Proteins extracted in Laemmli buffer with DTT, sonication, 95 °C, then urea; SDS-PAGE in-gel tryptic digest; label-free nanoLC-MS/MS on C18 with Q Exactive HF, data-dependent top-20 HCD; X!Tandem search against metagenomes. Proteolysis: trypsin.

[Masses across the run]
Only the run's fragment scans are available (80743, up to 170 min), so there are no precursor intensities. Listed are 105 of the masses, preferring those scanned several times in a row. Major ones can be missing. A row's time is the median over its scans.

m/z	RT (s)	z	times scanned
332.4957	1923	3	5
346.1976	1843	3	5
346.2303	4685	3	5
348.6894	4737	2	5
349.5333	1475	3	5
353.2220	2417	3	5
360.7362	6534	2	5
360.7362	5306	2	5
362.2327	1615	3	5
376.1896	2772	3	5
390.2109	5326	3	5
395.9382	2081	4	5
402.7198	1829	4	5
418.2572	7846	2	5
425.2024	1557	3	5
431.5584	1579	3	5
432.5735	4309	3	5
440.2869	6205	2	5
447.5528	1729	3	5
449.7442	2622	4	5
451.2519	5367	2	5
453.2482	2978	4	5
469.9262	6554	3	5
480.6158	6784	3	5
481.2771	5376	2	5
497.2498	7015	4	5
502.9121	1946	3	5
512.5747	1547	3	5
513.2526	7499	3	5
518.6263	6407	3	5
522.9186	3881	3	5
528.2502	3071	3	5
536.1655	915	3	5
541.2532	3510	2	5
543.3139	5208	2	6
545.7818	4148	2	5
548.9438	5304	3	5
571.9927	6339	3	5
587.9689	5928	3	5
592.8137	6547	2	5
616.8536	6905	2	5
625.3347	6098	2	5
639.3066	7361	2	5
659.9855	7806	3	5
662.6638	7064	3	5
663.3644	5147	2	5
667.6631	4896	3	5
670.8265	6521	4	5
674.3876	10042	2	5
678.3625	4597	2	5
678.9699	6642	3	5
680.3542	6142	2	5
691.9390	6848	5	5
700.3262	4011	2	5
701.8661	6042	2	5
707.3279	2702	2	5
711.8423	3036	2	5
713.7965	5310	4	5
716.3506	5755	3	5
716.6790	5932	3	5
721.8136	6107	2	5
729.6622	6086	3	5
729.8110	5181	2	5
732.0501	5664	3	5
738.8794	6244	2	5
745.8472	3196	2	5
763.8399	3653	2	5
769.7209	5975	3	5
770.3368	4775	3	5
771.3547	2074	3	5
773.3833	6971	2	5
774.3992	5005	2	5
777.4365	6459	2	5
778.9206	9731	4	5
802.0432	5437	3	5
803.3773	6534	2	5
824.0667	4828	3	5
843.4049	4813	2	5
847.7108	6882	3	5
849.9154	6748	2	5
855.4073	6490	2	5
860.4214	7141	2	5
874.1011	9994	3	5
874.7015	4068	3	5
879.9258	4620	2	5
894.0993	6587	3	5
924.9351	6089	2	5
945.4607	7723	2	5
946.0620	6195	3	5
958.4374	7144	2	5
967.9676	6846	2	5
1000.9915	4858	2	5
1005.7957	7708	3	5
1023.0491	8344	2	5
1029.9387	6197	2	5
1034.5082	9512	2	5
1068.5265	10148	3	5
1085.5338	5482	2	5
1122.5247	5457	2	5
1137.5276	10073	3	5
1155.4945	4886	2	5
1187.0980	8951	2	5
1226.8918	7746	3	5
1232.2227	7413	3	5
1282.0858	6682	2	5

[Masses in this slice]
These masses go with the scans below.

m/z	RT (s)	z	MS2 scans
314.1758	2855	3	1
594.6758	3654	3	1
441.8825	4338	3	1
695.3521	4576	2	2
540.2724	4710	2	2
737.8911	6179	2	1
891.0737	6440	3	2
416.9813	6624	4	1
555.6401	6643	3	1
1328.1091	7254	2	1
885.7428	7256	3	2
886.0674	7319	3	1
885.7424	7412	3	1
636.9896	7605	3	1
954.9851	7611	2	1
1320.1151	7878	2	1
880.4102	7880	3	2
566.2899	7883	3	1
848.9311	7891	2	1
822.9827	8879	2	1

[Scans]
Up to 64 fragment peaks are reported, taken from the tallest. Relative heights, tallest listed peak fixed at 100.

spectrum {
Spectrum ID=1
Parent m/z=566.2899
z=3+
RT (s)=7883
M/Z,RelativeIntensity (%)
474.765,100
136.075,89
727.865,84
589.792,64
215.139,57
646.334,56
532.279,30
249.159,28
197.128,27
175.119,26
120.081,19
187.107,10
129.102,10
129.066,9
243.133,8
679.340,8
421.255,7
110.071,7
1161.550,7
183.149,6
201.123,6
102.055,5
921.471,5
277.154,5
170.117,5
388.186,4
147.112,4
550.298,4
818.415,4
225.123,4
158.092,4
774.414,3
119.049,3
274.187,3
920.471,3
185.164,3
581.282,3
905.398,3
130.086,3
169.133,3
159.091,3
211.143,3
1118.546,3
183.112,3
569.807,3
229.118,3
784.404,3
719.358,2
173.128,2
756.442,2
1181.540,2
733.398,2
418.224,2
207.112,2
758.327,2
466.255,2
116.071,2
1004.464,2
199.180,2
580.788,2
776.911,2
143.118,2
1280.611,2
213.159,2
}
Fragment assignments:
175.119	y1 +R
274.187	y2 +V
421.255	y3 +F
550.298	y4 +E
679.340	y5 +E
418.224	y6^2+ +R
474.765	y7^2+ +L
532.279	y8^2+ +D
589.792	y9^2+ +D
646.334	y10^2+ +I
727.865	y11^2+ +Y
784.404	y12^2+ +I
243.133	b2 +EI
158.092	y1-17
818.415	y6-17
466.255	y7-17^2+
1161.550	y9-17
580.788	y9-18^2+
581.282	y9-17^2+
719.358	y11-17^2+
225.123	b2-18
388.186	b3-18
102.055	a1
215.139	a2
201.123	internal ID-28
229.118	internal ID
249.159	internal IY-28
277.154	internal IY
120.081	Imm-F
136.075	Imm-Y
Possible peptides:
1. EIYIDDLREEFVR (99%)

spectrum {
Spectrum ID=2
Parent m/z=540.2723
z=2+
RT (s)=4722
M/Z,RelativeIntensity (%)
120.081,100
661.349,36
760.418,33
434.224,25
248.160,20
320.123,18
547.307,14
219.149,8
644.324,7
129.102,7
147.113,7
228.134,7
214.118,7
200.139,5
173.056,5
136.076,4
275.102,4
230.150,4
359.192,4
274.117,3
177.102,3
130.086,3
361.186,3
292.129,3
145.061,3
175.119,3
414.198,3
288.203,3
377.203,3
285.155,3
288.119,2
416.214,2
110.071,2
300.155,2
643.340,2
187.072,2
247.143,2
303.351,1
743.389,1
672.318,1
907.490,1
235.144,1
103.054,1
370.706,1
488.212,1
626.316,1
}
Fragment assignments: no ion series assigned
Possible peptides: none found

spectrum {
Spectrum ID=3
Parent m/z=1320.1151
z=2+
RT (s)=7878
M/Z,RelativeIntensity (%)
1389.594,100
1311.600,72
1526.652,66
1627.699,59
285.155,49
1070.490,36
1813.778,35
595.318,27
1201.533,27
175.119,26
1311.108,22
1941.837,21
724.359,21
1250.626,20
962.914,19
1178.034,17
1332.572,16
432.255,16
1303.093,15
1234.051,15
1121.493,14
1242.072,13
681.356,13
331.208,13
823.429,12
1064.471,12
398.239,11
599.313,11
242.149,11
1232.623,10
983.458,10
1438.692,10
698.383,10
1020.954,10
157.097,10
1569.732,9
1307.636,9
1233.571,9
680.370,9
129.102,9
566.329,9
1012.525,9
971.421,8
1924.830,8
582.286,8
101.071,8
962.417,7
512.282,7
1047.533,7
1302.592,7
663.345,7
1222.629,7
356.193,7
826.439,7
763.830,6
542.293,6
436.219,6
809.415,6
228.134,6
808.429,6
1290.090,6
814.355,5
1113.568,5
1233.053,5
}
Fragment assignments:
175.119	y1 +R
331.208	y3 +GV
432.255	y4 +T
595.318	y5 +Y
724.359	y6 +E
823.429	y7 +V
983.458	y8 +C(cam)
1070.490	y9 +S
1201.533	y10 +M
1332.572	y11 +M
1389.594	y12 +G
1526.652	y13 +H
763.830	y13^2+
1627.699	y14 +T
814.355	y14^2+
1813.778	y15 +W
1941.837	y16 +Q
971.421	y16^2+
1020.954	y17^2+ +V
1064.471	y18^2+ +S
1121.493	y19^2+ +N
1178.034	y20^2+ +L
1242.072	y21^2+ +Q
157.097	b2 +GV
285.155	b3 +Q
398.239	b4 +L
512.282	b5 +N
599.313	b6 +S
698.383	b7 +V
826.439	b8 +Q
1012.525	b9 +W
1113.568	b10 +T
1250.626	b11 +H
1307.636	b12 +G
1438.692	b13 +M
1569.732	b14 +M
1233.053	b22^2+
962.417	y16-18^2+
962.914	y16-17^2+
582.286	b6-17
680.370	b7-18
681.356	b7-17
808.429	b8-18
809.415	b8-17
1232.623	b11-18
129.102	a2
1222.629	a11
1311.108	p-18^2+
1311.600	p-17^2+
228.134	internal VQ
242.149	internal QL
356.193	internal QLN
101.071	Imm-Q
Possible peptides:
1. GVQLNSVQWTHGMMSC(cam)VEYTGVR (99%)

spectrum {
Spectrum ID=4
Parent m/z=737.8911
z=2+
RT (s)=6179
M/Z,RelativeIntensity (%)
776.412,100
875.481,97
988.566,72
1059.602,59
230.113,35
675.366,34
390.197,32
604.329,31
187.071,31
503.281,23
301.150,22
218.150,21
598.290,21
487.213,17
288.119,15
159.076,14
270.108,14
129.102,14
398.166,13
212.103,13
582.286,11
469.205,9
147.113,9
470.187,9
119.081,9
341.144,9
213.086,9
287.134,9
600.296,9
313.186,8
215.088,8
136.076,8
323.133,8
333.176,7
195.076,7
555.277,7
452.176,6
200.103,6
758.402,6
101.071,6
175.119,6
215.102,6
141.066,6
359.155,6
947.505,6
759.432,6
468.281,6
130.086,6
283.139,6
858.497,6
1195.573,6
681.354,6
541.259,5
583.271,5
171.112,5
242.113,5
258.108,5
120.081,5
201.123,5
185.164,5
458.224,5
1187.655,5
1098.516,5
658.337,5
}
Fragment assignments:
147.113	y1 +K
218.150	y2 +A
333.176	y3 +D
390.197	y4 +G
503.281	y5 +L
604.329	y6 +T
675.366	y7 +A
776.412	y8 +T
875.481	y9 +V
988.566	y10 +L
1059.602	y11 +A
1187.655	y12 +Q
187.071	b2 +GQ(deam)
288.119	b3 +T
487.213	b5 +QA
600.296	b6 +L
129.102	y1-18
130.086	y1-17
201.123	y2-17
658.337	y7-17
758.402	y8-18
270.108	b3-18
398.166	b4-18
469.205	b5-18
470.187	b5-17
582.286	b6-18
583.271	b6-17
681.354	b7-18
159.076	a2
171.112	internal LG
200.103	internal QA
212.103	internal TQ-18
230.113	internal TQ
283.139	internal TQA-18
301.150	internal TQA
313.186	internal QAL
341.144	internal Q(deam)TQ-18
359.155	internal Q(deam)TQ
101.071	Imm-Q
Possible peptides:
1. GQ(deam)TQALVTATLGDAK (98%)

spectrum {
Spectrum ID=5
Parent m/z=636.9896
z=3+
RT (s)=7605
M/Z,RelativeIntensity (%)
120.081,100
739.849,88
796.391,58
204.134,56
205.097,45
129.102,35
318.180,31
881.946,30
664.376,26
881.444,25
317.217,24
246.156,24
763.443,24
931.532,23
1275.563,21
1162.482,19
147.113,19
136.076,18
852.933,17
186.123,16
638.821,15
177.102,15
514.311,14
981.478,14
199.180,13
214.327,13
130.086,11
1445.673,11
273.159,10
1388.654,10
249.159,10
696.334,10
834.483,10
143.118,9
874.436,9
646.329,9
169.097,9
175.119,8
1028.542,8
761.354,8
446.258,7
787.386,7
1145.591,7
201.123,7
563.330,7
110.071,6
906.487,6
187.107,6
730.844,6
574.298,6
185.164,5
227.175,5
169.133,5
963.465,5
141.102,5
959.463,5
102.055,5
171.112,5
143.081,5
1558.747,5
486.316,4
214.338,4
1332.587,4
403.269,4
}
Fragment assignments:
147.113	y1 +K
204.134	y2 +G
317.217	y3 +I
446.258	y4 +E
574.298	y10^2+
638.821	y11^2+ +E
696.334	y12^2+ +D
739.849	y13^2+ +S
796.391	y14^2+ +L
852.933	y15^2+ +L
881.444	y16^2+ +G
205.097	b2 +FG
318.180	b3 +L
129.102	y1-18
130.086	y1-17
186.123	y2-18
187.107	y2-17
730.844	y13-18^2+
787.386	y14-18^2+
1445.673	b13-18
177.102	a2
143.118	internal GL-28
171.112	internal GL
199.180	internal LL-28
201.123	internal LS
227.175	internal LL
102.055	Imm-E
120.081	Imm-F
881.946	y16^2+ 13C
Possible peptides:
1. FGLLSDESDRTLEEIGK (99%)

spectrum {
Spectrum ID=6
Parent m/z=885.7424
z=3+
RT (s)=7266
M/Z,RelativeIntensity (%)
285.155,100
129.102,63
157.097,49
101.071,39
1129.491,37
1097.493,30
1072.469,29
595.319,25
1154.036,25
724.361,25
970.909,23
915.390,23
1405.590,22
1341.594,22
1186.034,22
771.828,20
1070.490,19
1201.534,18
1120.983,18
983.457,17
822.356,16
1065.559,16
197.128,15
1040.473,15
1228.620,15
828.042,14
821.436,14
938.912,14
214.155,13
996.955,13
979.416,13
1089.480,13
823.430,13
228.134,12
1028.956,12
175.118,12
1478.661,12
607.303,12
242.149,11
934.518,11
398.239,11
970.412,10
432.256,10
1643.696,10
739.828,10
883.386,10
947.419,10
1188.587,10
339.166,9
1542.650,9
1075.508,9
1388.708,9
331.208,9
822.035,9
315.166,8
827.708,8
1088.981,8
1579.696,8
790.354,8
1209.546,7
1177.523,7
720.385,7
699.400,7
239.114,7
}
Against scan 3, this peptide measures about 15.99 Da heavier. The peaks in common include scan 3's y3, y4, y5, y6, y7, y8, y9 and y10. Moved by the same mass, divided by the ion's charge: that scan's y12 to 1405.590, y13 to 1542.650, y13^2+ to 771.828, y14 to 1643.696, y14^2+ to 822.356.
Fragment assignments:
175.118	y1 +R
331.208	y3 +GV
432.256	y4 +T
595.319	y5 +Y
724.361	y6 +E
823.430	y7 +V
983.457	y8 +C(cam)
1070.490	y9 +S
1201.534	y10 +M
1405.590	y12 +GM(ox)
1542.650	y13 +H
771.828	y13^2+
1643.696	y14 +T
822.356	y14^2+
915.390	y15^2+ +W
979.416	y16^2+ +Q
1028.956	y17^2+ +V
1072.469	y18^2+ +S
1129.491	y19^2+ +N
1186.034	y20^2+ +L
157.097	b2 +GV
285.155	b3 +Q
398.239	b4 +L
1341.594	y12-64
739.828	y13-64^2+
1579.696	y14-64
790.354	y14-64^2+
883.386	y15-64^2+
947.419	y16-64^2+
970.412	y16-18^2+
970.909	y16-17^2+
996.955	y17-64^2+
1040.473	y18-64^2+
1097.493	y19-64^2+
1120.983	y19-17^2+
1154.036	y20-64^2+
1177.523	y20-17^2+
129.102	a2
214.155	internal QL-28
228.134	internal VQ
239.114	internal TH
242.149	internal QL
315.166	internal LNS
101.071	Imm-Q
Possible peptides:
1. GVQLNSVQWTHGM(ox)MSC(cam)VEYTGVR (95%)
2. GVQLNSVQWTHGMM(ox)SC(cam)VEYTGVR (5%)
Localization is not certain.

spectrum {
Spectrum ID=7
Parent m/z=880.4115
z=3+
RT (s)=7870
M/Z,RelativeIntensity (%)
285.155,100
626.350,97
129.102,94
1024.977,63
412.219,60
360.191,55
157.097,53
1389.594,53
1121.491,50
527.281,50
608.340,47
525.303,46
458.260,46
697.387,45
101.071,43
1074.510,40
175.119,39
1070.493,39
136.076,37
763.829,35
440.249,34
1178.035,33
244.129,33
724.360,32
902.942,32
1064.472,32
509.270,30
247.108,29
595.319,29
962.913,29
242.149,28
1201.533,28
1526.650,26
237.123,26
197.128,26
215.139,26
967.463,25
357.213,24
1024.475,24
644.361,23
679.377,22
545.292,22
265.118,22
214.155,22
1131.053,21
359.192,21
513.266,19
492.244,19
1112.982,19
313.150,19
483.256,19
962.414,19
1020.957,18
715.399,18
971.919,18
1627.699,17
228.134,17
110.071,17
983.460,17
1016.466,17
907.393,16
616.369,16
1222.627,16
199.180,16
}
Same neutral mass as scan 3, at another charge and at about the same time. The peaks in common include scan 3's y12, y13, y13^2+, y14, y17^2+, y18^2+, y19^2+ and y20^2+.
Fragment assignments:
175.119	y1 +R
595.319	y5
724.360	y6 +E
412.219	y7^2+ +V
983.460	y8 +C(cam)
1070.493	y9 +S
1201.533	y10 +M
1389.594	y12 +GM
1526.650	y13 +H
763.829	y13^2+
1627.699	y14 +T
907.393	y15^2+ +W
1020.957	y17^2+ +VQ
1064.472	y18^2+ +S
1121.491	y19^2+ +N
1178.035	y20^2+ +L
157.097	b2 +GV
285.155	b3 +Q
962.414	y16-18^2+
962.913	y16-17^2+
1112.982	y19-17^2+
129.102	a2
214.155	internal QL-28
228.134	internal VQ
237.123	internal YT-28
242.149	internal QL
247.108	internal YT-18
265.118	internal YT
101.071	Imm-Q
110.071	Imm-H
136.076	Imm-Y
Possible peptides:
1. GVQLNSVQWTHGMMSC(cam)VEYTGVR (99%)

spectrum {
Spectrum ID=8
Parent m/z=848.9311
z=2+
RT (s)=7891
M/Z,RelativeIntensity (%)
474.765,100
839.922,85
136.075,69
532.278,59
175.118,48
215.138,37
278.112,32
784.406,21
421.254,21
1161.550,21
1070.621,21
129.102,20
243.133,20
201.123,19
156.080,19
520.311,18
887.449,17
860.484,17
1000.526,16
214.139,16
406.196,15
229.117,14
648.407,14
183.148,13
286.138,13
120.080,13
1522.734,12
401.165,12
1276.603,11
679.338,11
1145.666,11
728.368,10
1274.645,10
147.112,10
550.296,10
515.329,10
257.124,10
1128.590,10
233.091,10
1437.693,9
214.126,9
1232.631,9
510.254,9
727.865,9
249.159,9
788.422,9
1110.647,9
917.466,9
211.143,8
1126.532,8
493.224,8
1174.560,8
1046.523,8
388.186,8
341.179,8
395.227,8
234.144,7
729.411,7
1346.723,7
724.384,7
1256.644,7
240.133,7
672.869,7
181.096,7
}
Same neutral mass as scan 1, in a different charge state and at about the same time. Shared peaks include scan 1's y1, y3, y4, y5, y7^2+, y8^2+, y11^2+ and y12^2+.
Fragment assignments:
175.118	y1 +R
421.254	y3 +FV
550.296	y4 +E
679.338	y5 +E
474.765	y7^2+ +LR
532.278	y8^2+ +D
727.865	y11^2+ +YID
784.406	y12^2+ +I
243.133	b2 +EI
406.196	b3 +Y
1276.603	b10
1522.734	b12 +FV
1046.523	y8-17
1161.550	y9-17
1437.693	y11-17
388.186	b3-18
215.138	a2
839.922	p-18^2+
201.123	internal ID-28
229.117	internal ID
120.080	Imm-F
136.075	Imm-Y
728.368	y11^2+ 13C
Possible peptides:
1. EIYIDDLREEFVR (99%)

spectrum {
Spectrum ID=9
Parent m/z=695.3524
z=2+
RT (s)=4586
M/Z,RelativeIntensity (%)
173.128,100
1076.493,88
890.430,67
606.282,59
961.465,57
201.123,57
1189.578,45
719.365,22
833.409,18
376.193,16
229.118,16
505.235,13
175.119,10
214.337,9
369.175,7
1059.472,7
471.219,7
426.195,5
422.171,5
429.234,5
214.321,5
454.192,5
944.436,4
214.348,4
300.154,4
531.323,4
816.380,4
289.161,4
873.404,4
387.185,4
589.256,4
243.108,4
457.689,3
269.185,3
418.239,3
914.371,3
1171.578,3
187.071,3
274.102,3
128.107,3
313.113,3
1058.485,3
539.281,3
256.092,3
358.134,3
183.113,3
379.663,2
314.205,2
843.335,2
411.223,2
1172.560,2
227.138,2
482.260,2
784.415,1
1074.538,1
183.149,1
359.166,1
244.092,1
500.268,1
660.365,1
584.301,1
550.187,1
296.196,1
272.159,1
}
Fragment assignments:
175.119	y1 +R
289.161	y2 +N
376.193	y3 +S
505.235	y4 +E
606.282	y5 +T
719.365	y6 +I
833.409	y7 +N
890.430	y8 +G
961.465	y9 +A
1076.493	y10 +D
1189.578	y11 +I
201.123	b2 +SI
314.205	b3 +I
429.234	b4 +D
500.268	b5 +A
784.415	b8 +GNI
359.166	y3-17
589.256	y5-17
816.380	y7-17
873.404	y8-17
944.436	y9-17
1058.485	y10-18
1059.472	y10-17
1172.560	y11-17
183.113	b2-18
296.196	b3-18
411.223	b4-18
482.260	b5-18
539.281	b6-18
173.128	a2
187.071	internal DA
229.118	internal ID
243.108	internal AGN
244.092	internal DAG
300.154	internal IDA
358.134	internal DAGN
Possible peptides:
1. SIIDAGNITESNR (99%)

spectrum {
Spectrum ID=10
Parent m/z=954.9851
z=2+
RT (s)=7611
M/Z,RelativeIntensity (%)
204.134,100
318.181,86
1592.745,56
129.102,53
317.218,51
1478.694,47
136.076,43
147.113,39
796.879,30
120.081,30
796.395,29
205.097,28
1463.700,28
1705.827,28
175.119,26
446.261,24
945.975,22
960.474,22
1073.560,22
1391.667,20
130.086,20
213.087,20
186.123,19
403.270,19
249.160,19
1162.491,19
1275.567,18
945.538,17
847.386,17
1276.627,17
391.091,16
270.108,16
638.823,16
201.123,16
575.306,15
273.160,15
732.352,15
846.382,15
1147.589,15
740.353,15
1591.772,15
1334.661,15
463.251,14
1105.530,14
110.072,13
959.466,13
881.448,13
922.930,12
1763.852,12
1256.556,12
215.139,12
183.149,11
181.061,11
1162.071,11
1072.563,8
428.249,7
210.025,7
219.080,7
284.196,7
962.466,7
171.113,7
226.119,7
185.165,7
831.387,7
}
The same neutral mass as scan 5, in a different charge state and at about the same time. Shared peaks include scan 5's b3, y1, y2, y3, y4, y11^2+, y14^2+ and y16^2+.
Fragment assignments:
147.113	y1 +K
204.134	y2 +G
317.218	y3 +I
446.261	y4 +E
575.306	y5 +E
945.538	y8 +RTL
1147.589	y10 +SD
1276.627	y11 +E
638.823	y11^2+
1391.667	y12 +D
1478.694	y13 +S
1591.772	y14 +L
796.395	y14^2+
881.448	y16^2+ +GL
205.097	b2 +FG
318.181	b3 +L
1334.661	b12
1463.700	b13 +E
732.352	b13^2+
1592.745	b14 +E
796.879	b14^2+
1705.827	b15 +I
129.102	y1-18
130.086	y1-17
186.123	y2-18
428.249	y4-18
831.387	b8-18
945.975	p-18^2+
171.113	internal GL
201.123	internal LS
215.139	internal TL
284.196	internal GLL
120.081	Imm-F
Possible peptides:
1. FGLLSDESDRTLEEIGK (99%)

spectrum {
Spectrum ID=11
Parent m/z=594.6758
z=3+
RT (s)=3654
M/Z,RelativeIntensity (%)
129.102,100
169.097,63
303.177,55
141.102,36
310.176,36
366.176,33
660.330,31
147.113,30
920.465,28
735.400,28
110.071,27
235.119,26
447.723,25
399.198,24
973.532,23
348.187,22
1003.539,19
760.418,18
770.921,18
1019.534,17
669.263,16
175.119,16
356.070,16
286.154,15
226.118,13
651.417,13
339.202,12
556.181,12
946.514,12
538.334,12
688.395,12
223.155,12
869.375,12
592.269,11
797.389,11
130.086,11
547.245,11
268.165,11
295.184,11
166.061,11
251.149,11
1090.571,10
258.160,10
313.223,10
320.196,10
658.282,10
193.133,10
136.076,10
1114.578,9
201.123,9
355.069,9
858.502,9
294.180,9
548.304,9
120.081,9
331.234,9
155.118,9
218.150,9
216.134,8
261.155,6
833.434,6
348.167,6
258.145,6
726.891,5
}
Fragment assignments:
147.113	y1 +K
218.150	y2 +A
331.234	y3 +I
760.418	y7
946.514	y9 +SV
1003.539	y10 +G
735.400	y15^2+
770.921	y16^2+ +A
313.223	b3 +KLA
538.334	b6 +PAG
651.417	b7 +I
129.102	y1-18
130.086	y1-17
201.123	y2-17
1114.578	y11-17
726.891	y15-17^2+
261.155	b6-17^2+
Possible peptides:
1. KLAPAGIQGSVGKD(me)DIAK (40%)
2. KLAPAGIQGSVGKDD(me)IAK (40%)
3. KLAPAGIQGSVGK(me)DDIAK (10%)
Localization is not certain.

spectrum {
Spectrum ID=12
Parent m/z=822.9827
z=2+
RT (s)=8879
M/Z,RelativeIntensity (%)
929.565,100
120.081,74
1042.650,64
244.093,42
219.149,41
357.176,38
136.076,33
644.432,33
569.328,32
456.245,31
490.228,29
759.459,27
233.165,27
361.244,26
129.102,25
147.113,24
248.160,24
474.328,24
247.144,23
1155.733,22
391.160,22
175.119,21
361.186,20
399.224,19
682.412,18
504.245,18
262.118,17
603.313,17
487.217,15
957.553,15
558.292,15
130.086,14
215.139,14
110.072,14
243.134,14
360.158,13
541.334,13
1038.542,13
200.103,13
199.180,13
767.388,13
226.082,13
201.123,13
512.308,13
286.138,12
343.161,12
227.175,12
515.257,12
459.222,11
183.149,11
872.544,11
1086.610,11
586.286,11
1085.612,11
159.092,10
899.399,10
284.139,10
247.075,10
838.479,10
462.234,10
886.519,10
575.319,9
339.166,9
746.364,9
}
Fragment assignments:
147.113	y1 +K
248.160	y2 +T
361.244	y3 +I
474.328	y4 +I
644.432	y6 +GI
759.459	y7 +D
872.544	y8 +I
929.565	y9 +G
1042.650	y10 +I
1155.733	y11 +L
247.144	b2 +VF
361.186	b3 +N
490.228	b4 +E
603.313	b5 +L
129.102	y1-18
130.086	y1-17
586.286	b5-17
219.149	a2
462.234	a4
575.319	a5
199.180	internal LI-28
215.139	internal IT
226.082	internal NE-18
227.175	internal LI
243.134	internal EL
244.093	internal NE
262.118	internal FN
286.138	internal GID
339.166	internal NEL-18
343.161	internal GIDG
357.176	internal NEL
391.160	internal FNE
399.224	internal IGID
504.245	internal FNEL
120.081	Imm-F
Possible peptides:
1. VFNELIGIDGIIITK (99%)

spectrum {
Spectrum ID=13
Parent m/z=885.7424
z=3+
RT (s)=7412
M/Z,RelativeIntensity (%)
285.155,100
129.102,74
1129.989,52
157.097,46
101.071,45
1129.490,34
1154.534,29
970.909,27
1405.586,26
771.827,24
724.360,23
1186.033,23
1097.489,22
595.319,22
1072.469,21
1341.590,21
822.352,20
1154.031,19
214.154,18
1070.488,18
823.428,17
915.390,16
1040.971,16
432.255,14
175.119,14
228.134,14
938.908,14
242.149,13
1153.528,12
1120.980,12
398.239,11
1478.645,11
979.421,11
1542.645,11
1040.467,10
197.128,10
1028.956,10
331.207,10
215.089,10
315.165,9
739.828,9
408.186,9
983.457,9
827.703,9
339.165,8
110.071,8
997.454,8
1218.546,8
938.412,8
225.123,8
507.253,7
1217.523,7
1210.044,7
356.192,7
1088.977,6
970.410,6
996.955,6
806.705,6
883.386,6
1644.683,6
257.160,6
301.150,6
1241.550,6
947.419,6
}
The same precursor as scan 6, but 2 min later. A modification may sit on another residue here, which would move the fragments between the two sites. Recurring here: scan 6's y13^2+, y14^2+, y15^2+, y16^2+, y17^2+, y18^2+, y19^2+ and y20^2+.
Fragment assignments:
175.119	y1 +R
331.207	y3 +GV
432.255	y4 +T
595.319	y5 +Y
724.360	y6 +E
823.428	y7 +V
983.457	y8 +C(cam)
1070.488	y9 +S
1217.523	y10 +M(ox)
1405.586	y12 +GM
1542.645	y13 +H
771.827	y13^2+
822.352	y14^2+ +T
915.390	y15^2+ +W
979.421	y16^2+ +Q
1028.956	y17^2+ +V
1072.469	y18^2+ +S
1129.490	y19^2+ +N
1186.033	y20^2+ +L
157.097	b2 +GV
285.155	b3 +Q
398.239	b4 +L
1153.528	y10-64
1341.590	y12-64
1478.645	y13-64
739.828	y13-64^2+
883.386	y15-64^2+
947.419	y16-64^2+
970.410	y16-18^2+
970.909	y16-17^2+
996.955	y17-64^2+
1040.467	y18-64^2+
1097.489	y19-64^2+
1120.980	y19-17^2+
1154.031	y20-64^2+
1241.550	y21-17^2+
129.102	a2
257.160	a3
214.154	internal QL-28
228.134	internal VQ
242.149	internal QL
301.150	internal NSV
315.165	internal LNS
356.192	internal QLN
101.071	Imm-Q
110.071	Imm-H
997.454	y17-64^2+ 13C
1040.971	y18-64^2+ 13C
1129.989	y19^2+ 13C
1154.534	y20-64^2+ 13C
Possible peptides:
1. GVQLNSVQWTHGMM(ox)SC(cam)VEYTGVR (95%)

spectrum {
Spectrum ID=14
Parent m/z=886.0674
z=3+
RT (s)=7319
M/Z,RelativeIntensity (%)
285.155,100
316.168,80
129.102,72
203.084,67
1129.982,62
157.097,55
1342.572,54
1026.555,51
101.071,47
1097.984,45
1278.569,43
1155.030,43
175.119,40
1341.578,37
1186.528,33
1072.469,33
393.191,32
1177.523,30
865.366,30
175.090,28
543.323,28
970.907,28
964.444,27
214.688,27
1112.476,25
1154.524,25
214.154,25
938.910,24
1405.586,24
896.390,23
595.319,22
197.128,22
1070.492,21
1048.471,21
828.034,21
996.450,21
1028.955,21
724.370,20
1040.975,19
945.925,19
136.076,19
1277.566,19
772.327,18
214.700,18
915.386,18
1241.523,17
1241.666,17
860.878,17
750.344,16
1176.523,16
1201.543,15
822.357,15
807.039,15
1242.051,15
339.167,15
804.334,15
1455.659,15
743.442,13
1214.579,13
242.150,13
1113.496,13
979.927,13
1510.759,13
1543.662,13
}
Compared with scan 6, the neutral mass is about 0.97 Da heavier. Shared peaks include that scan's y5, y9, y10, y12, y14^2+, y15^2+, y17^2+ and y18^2+. Shifted by that mass, divided by the ion's charge: that scan's y19^2+ to 1129.982, y20^2+ to 1186.528.
Fragment assignments:
175.119	y1 +R
595.319	y5
1070.492	y9
1201.543	y10 +M
1405.586	y12 +GM(ox)
822.357	y14^2+ +TH
915.386	y15^2+ +W
1028.955	y17^2+ +VQ
1072.469	y18^2+ +S
1129.982	y19^2+ +N(deam)
1186.528	y20^2+ +L
157.097	b2 +GV
285.155	b3 +Q
1455.659	b13
970.907	y16-17^2+
1097.984	y19-64^2+
1154.524	y20-64^2+
1177.523	y20-18^2+
1242.051	y21-17^2+
129.102	a2
101.071	Imm-Q
136.076	Imm-Y
1155.030	y20-64^2+ 13C
Possible peptides:
1. GVQLN(deam)SVQWTHGM(ox)MSC(cam)VEYTGVR (95%)

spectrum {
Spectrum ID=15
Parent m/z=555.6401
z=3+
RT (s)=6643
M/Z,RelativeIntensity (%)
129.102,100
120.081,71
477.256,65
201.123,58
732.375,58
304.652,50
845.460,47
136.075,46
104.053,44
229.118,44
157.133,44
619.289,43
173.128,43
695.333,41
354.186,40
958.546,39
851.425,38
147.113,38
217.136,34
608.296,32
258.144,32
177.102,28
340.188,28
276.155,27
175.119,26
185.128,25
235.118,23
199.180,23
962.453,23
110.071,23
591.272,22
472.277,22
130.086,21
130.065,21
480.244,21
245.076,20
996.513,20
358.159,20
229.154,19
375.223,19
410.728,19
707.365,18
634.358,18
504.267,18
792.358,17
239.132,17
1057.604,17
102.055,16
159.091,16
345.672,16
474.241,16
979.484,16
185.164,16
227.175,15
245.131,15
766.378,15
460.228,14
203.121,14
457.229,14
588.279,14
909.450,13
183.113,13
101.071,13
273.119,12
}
Fragment assignments:
147.113	y1 +K
276.155	y2 +E
375.223	y3 +V
504.267	y4 +E
619.289	y5 +D
732.375	y6 +L
845.460	y7 +L
958.546	y8 +L
1057.604	y9 +V
477.256	b4
239.132	b4^2+
608.296	b5 +M
304.652	b5^2+
707.365	b6 +V
354.186	b6^2+
410.728	b7^2+ +L
129.102	y1-18
130.086	y1-17
258.144	y2-18
460.228	b4-17
591.272	b5-17
345.672	b6-17^2+
358.159	internal LDE
457.229	internal LDEV
102.055	Imm-E
104.053	Imm-M
110.071	Imm-H
Possible peptides:
1. KNPHMVLLLDEVEK (99%)

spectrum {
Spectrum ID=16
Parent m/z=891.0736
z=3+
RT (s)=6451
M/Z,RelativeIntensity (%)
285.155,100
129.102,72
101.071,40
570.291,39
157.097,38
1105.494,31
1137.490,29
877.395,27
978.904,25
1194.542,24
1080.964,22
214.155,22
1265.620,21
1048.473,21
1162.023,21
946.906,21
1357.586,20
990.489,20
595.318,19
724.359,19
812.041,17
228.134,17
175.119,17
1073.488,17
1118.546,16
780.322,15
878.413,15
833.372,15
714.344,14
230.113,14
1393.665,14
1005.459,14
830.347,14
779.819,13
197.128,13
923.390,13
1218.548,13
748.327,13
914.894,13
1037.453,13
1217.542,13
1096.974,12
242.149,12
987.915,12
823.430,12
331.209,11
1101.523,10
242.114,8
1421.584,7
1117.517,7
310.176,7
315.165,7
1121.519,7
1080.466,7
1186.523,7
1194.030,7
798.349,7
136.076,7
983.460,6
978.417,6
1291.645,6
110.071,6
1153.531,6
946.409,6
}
Against scan 6, this peptide measures about 15.99 Da heavier. Shared peaks include scan 6's b2, b3, y1, y3, y5, y6, y7 and y8. Moved by the same mass, divided by the ion's charge: that scan's y12 to 1421.584, y13^2+ to 779.819, y14^2+ to 830.347, y15^2+ to 923.390, y18^2+ to 1080.466.
Fragment assignments:
175.119	y1 +R
331.209	y3 +GV
595.318	y5 +YT
724.359	y6 +E
823.430	y7 +V
983.460	y8 +C(cam)
1421.584	y12
779.819	y13^2+ +H
830.347	y14^2+ +T
923.390	y15^2+ +W
1080.466	y18^2+ +SVQ
1137.490	y19^2+ +N
1194.030	y20^2+ +L
157.097	b2 +GV
285.155	b3 +Q
1153.531	y10-64
1357.586	y12-64
798.349	y14-64^2+
978.417	y16-18^2+
978.904	y16-17^2+
1048.473	y18-64^2+
1105.494	y19-64^2+
129.102	a2
214.155	internal QL-28
228.134	internal VQ
242.149	internal QL
315.165	internal LNS
101.071	Imm-Q
110.071	Imm-H
136.076	Imm-Y
780.322	y13^2+ 13C
Possible peptides:
1. GVQLNSVQWTHGM(ox)M(ox)SC(cam)VEYTGVR (99%)

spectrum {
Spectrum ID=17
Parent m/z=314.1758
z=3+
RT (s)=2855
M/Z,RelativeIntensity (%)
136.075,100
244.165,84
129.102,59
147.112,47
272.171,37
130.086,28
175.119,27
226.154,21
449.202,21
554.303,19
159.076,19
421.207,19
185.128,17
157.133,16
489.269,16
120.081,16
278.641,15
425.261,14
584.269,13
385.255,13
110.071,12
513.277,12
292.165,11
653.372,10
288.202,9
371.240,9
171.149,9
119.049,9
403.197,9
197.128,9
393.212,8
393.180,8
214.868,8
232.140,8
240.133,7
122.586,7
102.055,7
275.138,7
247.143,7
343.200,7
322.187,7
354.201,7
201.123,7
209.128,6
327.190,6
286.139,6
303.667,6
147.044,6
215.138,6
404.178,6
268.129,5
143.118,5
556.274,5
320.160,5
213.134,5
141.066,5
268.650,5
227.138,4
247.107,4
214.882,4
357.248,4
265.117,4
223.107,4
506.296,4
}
Fragment assignments:
147.112	y1 +K
244.165	y2 +P
122.586	y2^2+
357.248	y3 +L
292.165	b2 +YK
421.207	b3 +E
584.269	b4 +Y
129.102	y1-18
130.086	y1-17
226.154	y2-18
227.138	y2-17
275.138	b2-17
403.197	b3-18
404.178	b3-17
393.212	a3
556.274	a4
102.055	Imm-E
136.075	Imm-Y
Possible peptides:
1. YKEYLPK (98%)

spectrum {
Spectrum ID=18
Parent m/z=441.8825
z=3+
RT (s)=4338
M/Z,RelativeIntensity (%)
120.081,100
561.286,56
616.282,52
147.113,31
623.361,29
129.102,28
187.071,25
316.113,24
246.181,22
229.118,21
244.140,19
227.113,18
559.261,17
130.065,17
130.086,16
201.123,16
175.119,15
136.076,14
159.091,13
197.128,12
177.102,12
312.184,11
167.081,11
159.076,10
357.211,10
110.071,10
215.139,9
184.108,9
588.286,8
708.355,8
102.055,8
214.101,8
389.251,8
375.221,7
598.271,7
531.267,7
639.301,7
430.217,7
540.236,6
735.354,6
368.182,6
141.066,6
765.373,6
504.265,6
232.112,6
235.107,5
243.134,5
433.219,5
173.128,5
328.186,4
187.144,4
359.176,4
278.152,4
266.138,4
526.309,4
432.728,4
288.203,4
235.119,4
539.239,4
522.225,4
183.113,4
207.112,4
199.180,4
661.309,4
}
Fragment assignments:
147.113	y1 +K
246.181	y2 +V
375.221	y3 +E
504.265	y4 +E
561.286	y5 +G
708.355	y6 +F
765.373	y7 +G
244.140	b2 +SR
430.217	b3 +W
559.261	b4 +E
616.282	b5 +G
129.102	y1-18
130.086	y1-17
357.211	y3-18
227.113	b2-17
598.271	b5-18
531.267	a4
588.286	a5
159.076	internal EG-28
187.071	internal EG
201.123	internal EV-28
229.118	internal EV
316.113	internal GEE
102.055	Imm-E
120.081	Imm-F
159.091	Imm-W
Possible peptides:
1. SRWEGFGEEVK (99%)

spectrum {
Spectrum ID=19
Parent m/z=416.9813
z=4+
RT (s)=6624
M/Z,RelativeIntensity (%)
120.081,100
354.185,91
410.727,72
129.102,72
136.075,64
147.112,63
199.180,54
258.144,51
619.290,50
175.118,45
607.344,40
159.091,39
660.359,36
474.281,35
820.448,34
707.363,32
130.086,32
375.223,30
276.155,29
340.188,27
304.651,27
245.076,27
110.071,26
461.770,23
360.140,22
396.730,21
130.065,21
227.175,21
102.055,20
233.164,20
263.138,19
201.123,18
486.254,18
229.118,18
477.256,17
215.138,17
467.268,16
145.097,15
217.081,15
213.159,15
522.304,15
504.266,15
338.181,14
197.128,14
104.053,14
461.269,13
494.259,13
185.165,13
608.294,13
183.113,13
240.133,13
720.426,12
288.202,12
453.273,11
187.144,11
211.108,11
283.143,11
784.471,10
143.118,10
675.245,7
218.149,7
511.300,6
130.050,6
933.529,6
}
Same neutral mass as scan 15, in a different charge state and at about the same time. Recurring here: that scan's b6, b6^2+, b7^2+, y1, y2, y3, y4 and y5.
Fragment assignments:
147.112	y1 +K
276.155	y2 +E
375.223	y3 +V
504.266	y4 +E
619.290	y5 +D
477.256	b4
608.294	b5 +M
304.651	b5^2+
707.363	b6 +V
354.185	b6^2+
820.448	b7 +L
410.727	b7^2+
933.529	b8 +L
467.268	b8^2+
129.102	y1-18
130.086	y1-17
258.144	y2-18
486.254	y4-18
102.055	Imm-E
104.053	Imm-M
110.071	Imm-H
Possible peptides:
1. KNPHMVLLLDEVEK (99%)

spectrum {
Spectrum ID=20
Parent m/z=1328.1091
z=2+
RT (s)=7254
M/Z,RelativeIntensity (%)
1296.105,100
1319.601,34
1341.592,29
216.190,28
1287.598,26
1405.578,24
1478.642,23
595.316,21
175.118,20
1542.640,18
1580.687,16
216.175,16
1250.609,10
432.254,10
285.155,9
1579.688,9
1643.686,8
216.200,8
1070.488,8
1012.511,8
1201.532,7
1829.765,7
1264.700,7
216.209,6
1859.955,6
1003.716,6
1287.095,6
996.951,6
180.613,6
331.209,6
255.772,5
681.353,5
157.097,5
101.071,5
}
The same neutral mass as scan 6, at another charge and at about the same time. The peaks in common include that scan's y3, y4, y5, y9, y10, y12, y13 and y14.
Fragment assignments:
175.118	y1 +R
331.209	y3 +GV
432.254	y4 +T
595.316	y5 +Y
1070.488	y9
1201.532	y10 +M
1405.578	y12 +GM(ox)
1542.640	y13 +H
1643.686	y14 +T
1829.765	y15 +W
157.097	b2 +GV
285.155	b3 +Q
1012.511	b9
1250.609	b11 +TH
1341.592	y12-64
1478.642	y13-64
1579.688	y14-64
681.353	b7-17
1296.105	p-64^2+
1319.601	p-17^2+
101.071	Imm-Q
1580.687	y14-64 13C
Possible peptides:
1. GVQLNSVQWTHGM(ox)MSC(cam)VEYTGVR (85%)
2. GVQLNSVQWTHGMM(ox)SC(cam)VEYTGVR (10%)
Localization is not certain.

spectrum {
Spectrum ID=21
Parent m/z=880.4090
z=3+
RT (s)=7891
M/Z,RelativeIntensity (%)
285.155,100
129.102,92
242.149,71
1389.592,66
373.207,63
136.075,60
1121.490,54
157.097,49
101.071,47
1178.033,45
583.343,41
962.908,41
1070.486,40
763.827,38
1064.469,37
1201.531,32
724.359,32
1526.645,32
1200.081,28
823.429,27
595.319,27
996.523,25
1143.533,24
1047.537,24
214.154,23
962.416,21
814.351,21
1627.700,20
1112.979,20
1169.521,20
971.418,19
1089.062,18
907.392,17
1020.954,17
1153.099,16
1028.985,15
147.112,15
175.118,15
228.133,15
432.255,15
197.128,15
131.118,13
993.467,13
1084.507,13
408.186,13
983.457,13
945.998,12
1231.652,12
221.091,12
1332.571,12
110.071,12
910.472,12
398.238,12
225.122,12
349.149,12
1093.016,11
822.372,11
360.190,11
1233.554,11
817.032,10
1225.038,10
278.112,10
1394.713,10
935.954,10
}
Same precursor as scan 7 and at about the same time. The peaks in common include scan 7's y13, y13^2+, y14, y15^2+, y17^2+, y18^2+, y19^2+ and y20^2+.
Fragment assignments:
175.118	y1 +R
432.255	y4 +TGV
595.319	y5 +Y
724.359	y6 +E
823.429	y7 +V
983.457	y8 +C(cam)
1070.486	y9 +S
1201.531	y10 +M
1332.571	y11 +M
1389.592	y12 +G
1526.645	y13 +H
763.827	y13^2+
1627.700	y14 +T
814.351	y14^2+
907.392	y15^2+ +W
971.418	y16^2+ +Q
1020.954	y17^2+ +V
1064.469	y18^2+ +S
1121.490	y19^2+ +N
1178.033	y20^2+ +L
157.097	b2 +GV
285.155	b3 +Q
398.238	b4 +L
962.416	y16-18^2+
962.908	y16-17^2+
1112.979	y19-17^2+
1169.521	y20-17^2+
1233.554	y21-17^2+
129.102	a2
214.154	internal QL-28
228.133	internal VQ
242.149	internal QL
101.071	Imm-Q
110.071	Imm-H
136.075	Imm-Y
Possible peptides:
1. GVQLNSVQWTHGMMSC(cam)VEYTGVR (99%)

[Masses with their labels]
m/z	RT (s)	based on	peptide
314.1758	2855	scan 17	YKEYLPK
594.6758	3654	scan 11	KLAPAGIQGSVGKD(me)DIAK (site uncertain)
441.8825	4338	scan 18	SRWEGFGEEVK
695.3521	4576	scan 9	SIIDAGNITESNR
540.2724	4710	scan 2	unassigned
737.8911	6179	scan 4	GQ(deam)TQALVTATLGDAK
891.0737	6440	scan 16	GVQLNSVQWTHGM(ox)M(ox)SC(cam)VEYTGVR
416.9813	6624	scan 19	KNPHMVLLLDEVEK
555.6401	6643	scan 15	KNPHMVLLLDEVEK
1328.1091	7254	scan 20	GVQLNSVQWTHGM(ox)MSC(cam)VEYTGVR (site uncertain)
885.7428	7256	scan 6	GVQLNSVQWTHGM(ox)MSC(cam)VEYTGVR (site uncertain)
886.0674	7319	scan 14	GVQLN(deam)SVQWTHGM(ox)MSC(cam)VEYTGVR
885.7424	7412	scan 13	GVQLNSVQWTHGMM(ox)SC(cam)VEYTGVR
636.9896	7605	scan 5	FGLLSDESDRTLEEIGK
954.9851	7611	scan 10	FGLLSDESDRTLEEIGK
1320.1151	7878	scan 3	GVQLNSVQWTHGMMSC(cam)VEYTGVR
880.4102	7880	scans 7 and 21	GVQLNSVQWTHGMMSC(cam)VEYTGVR
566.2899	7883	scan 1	EIYIDDLREEFVR
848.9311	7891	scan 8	EIYIDDLREEFVR
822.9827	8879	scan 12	VFNELIGIDGIIITK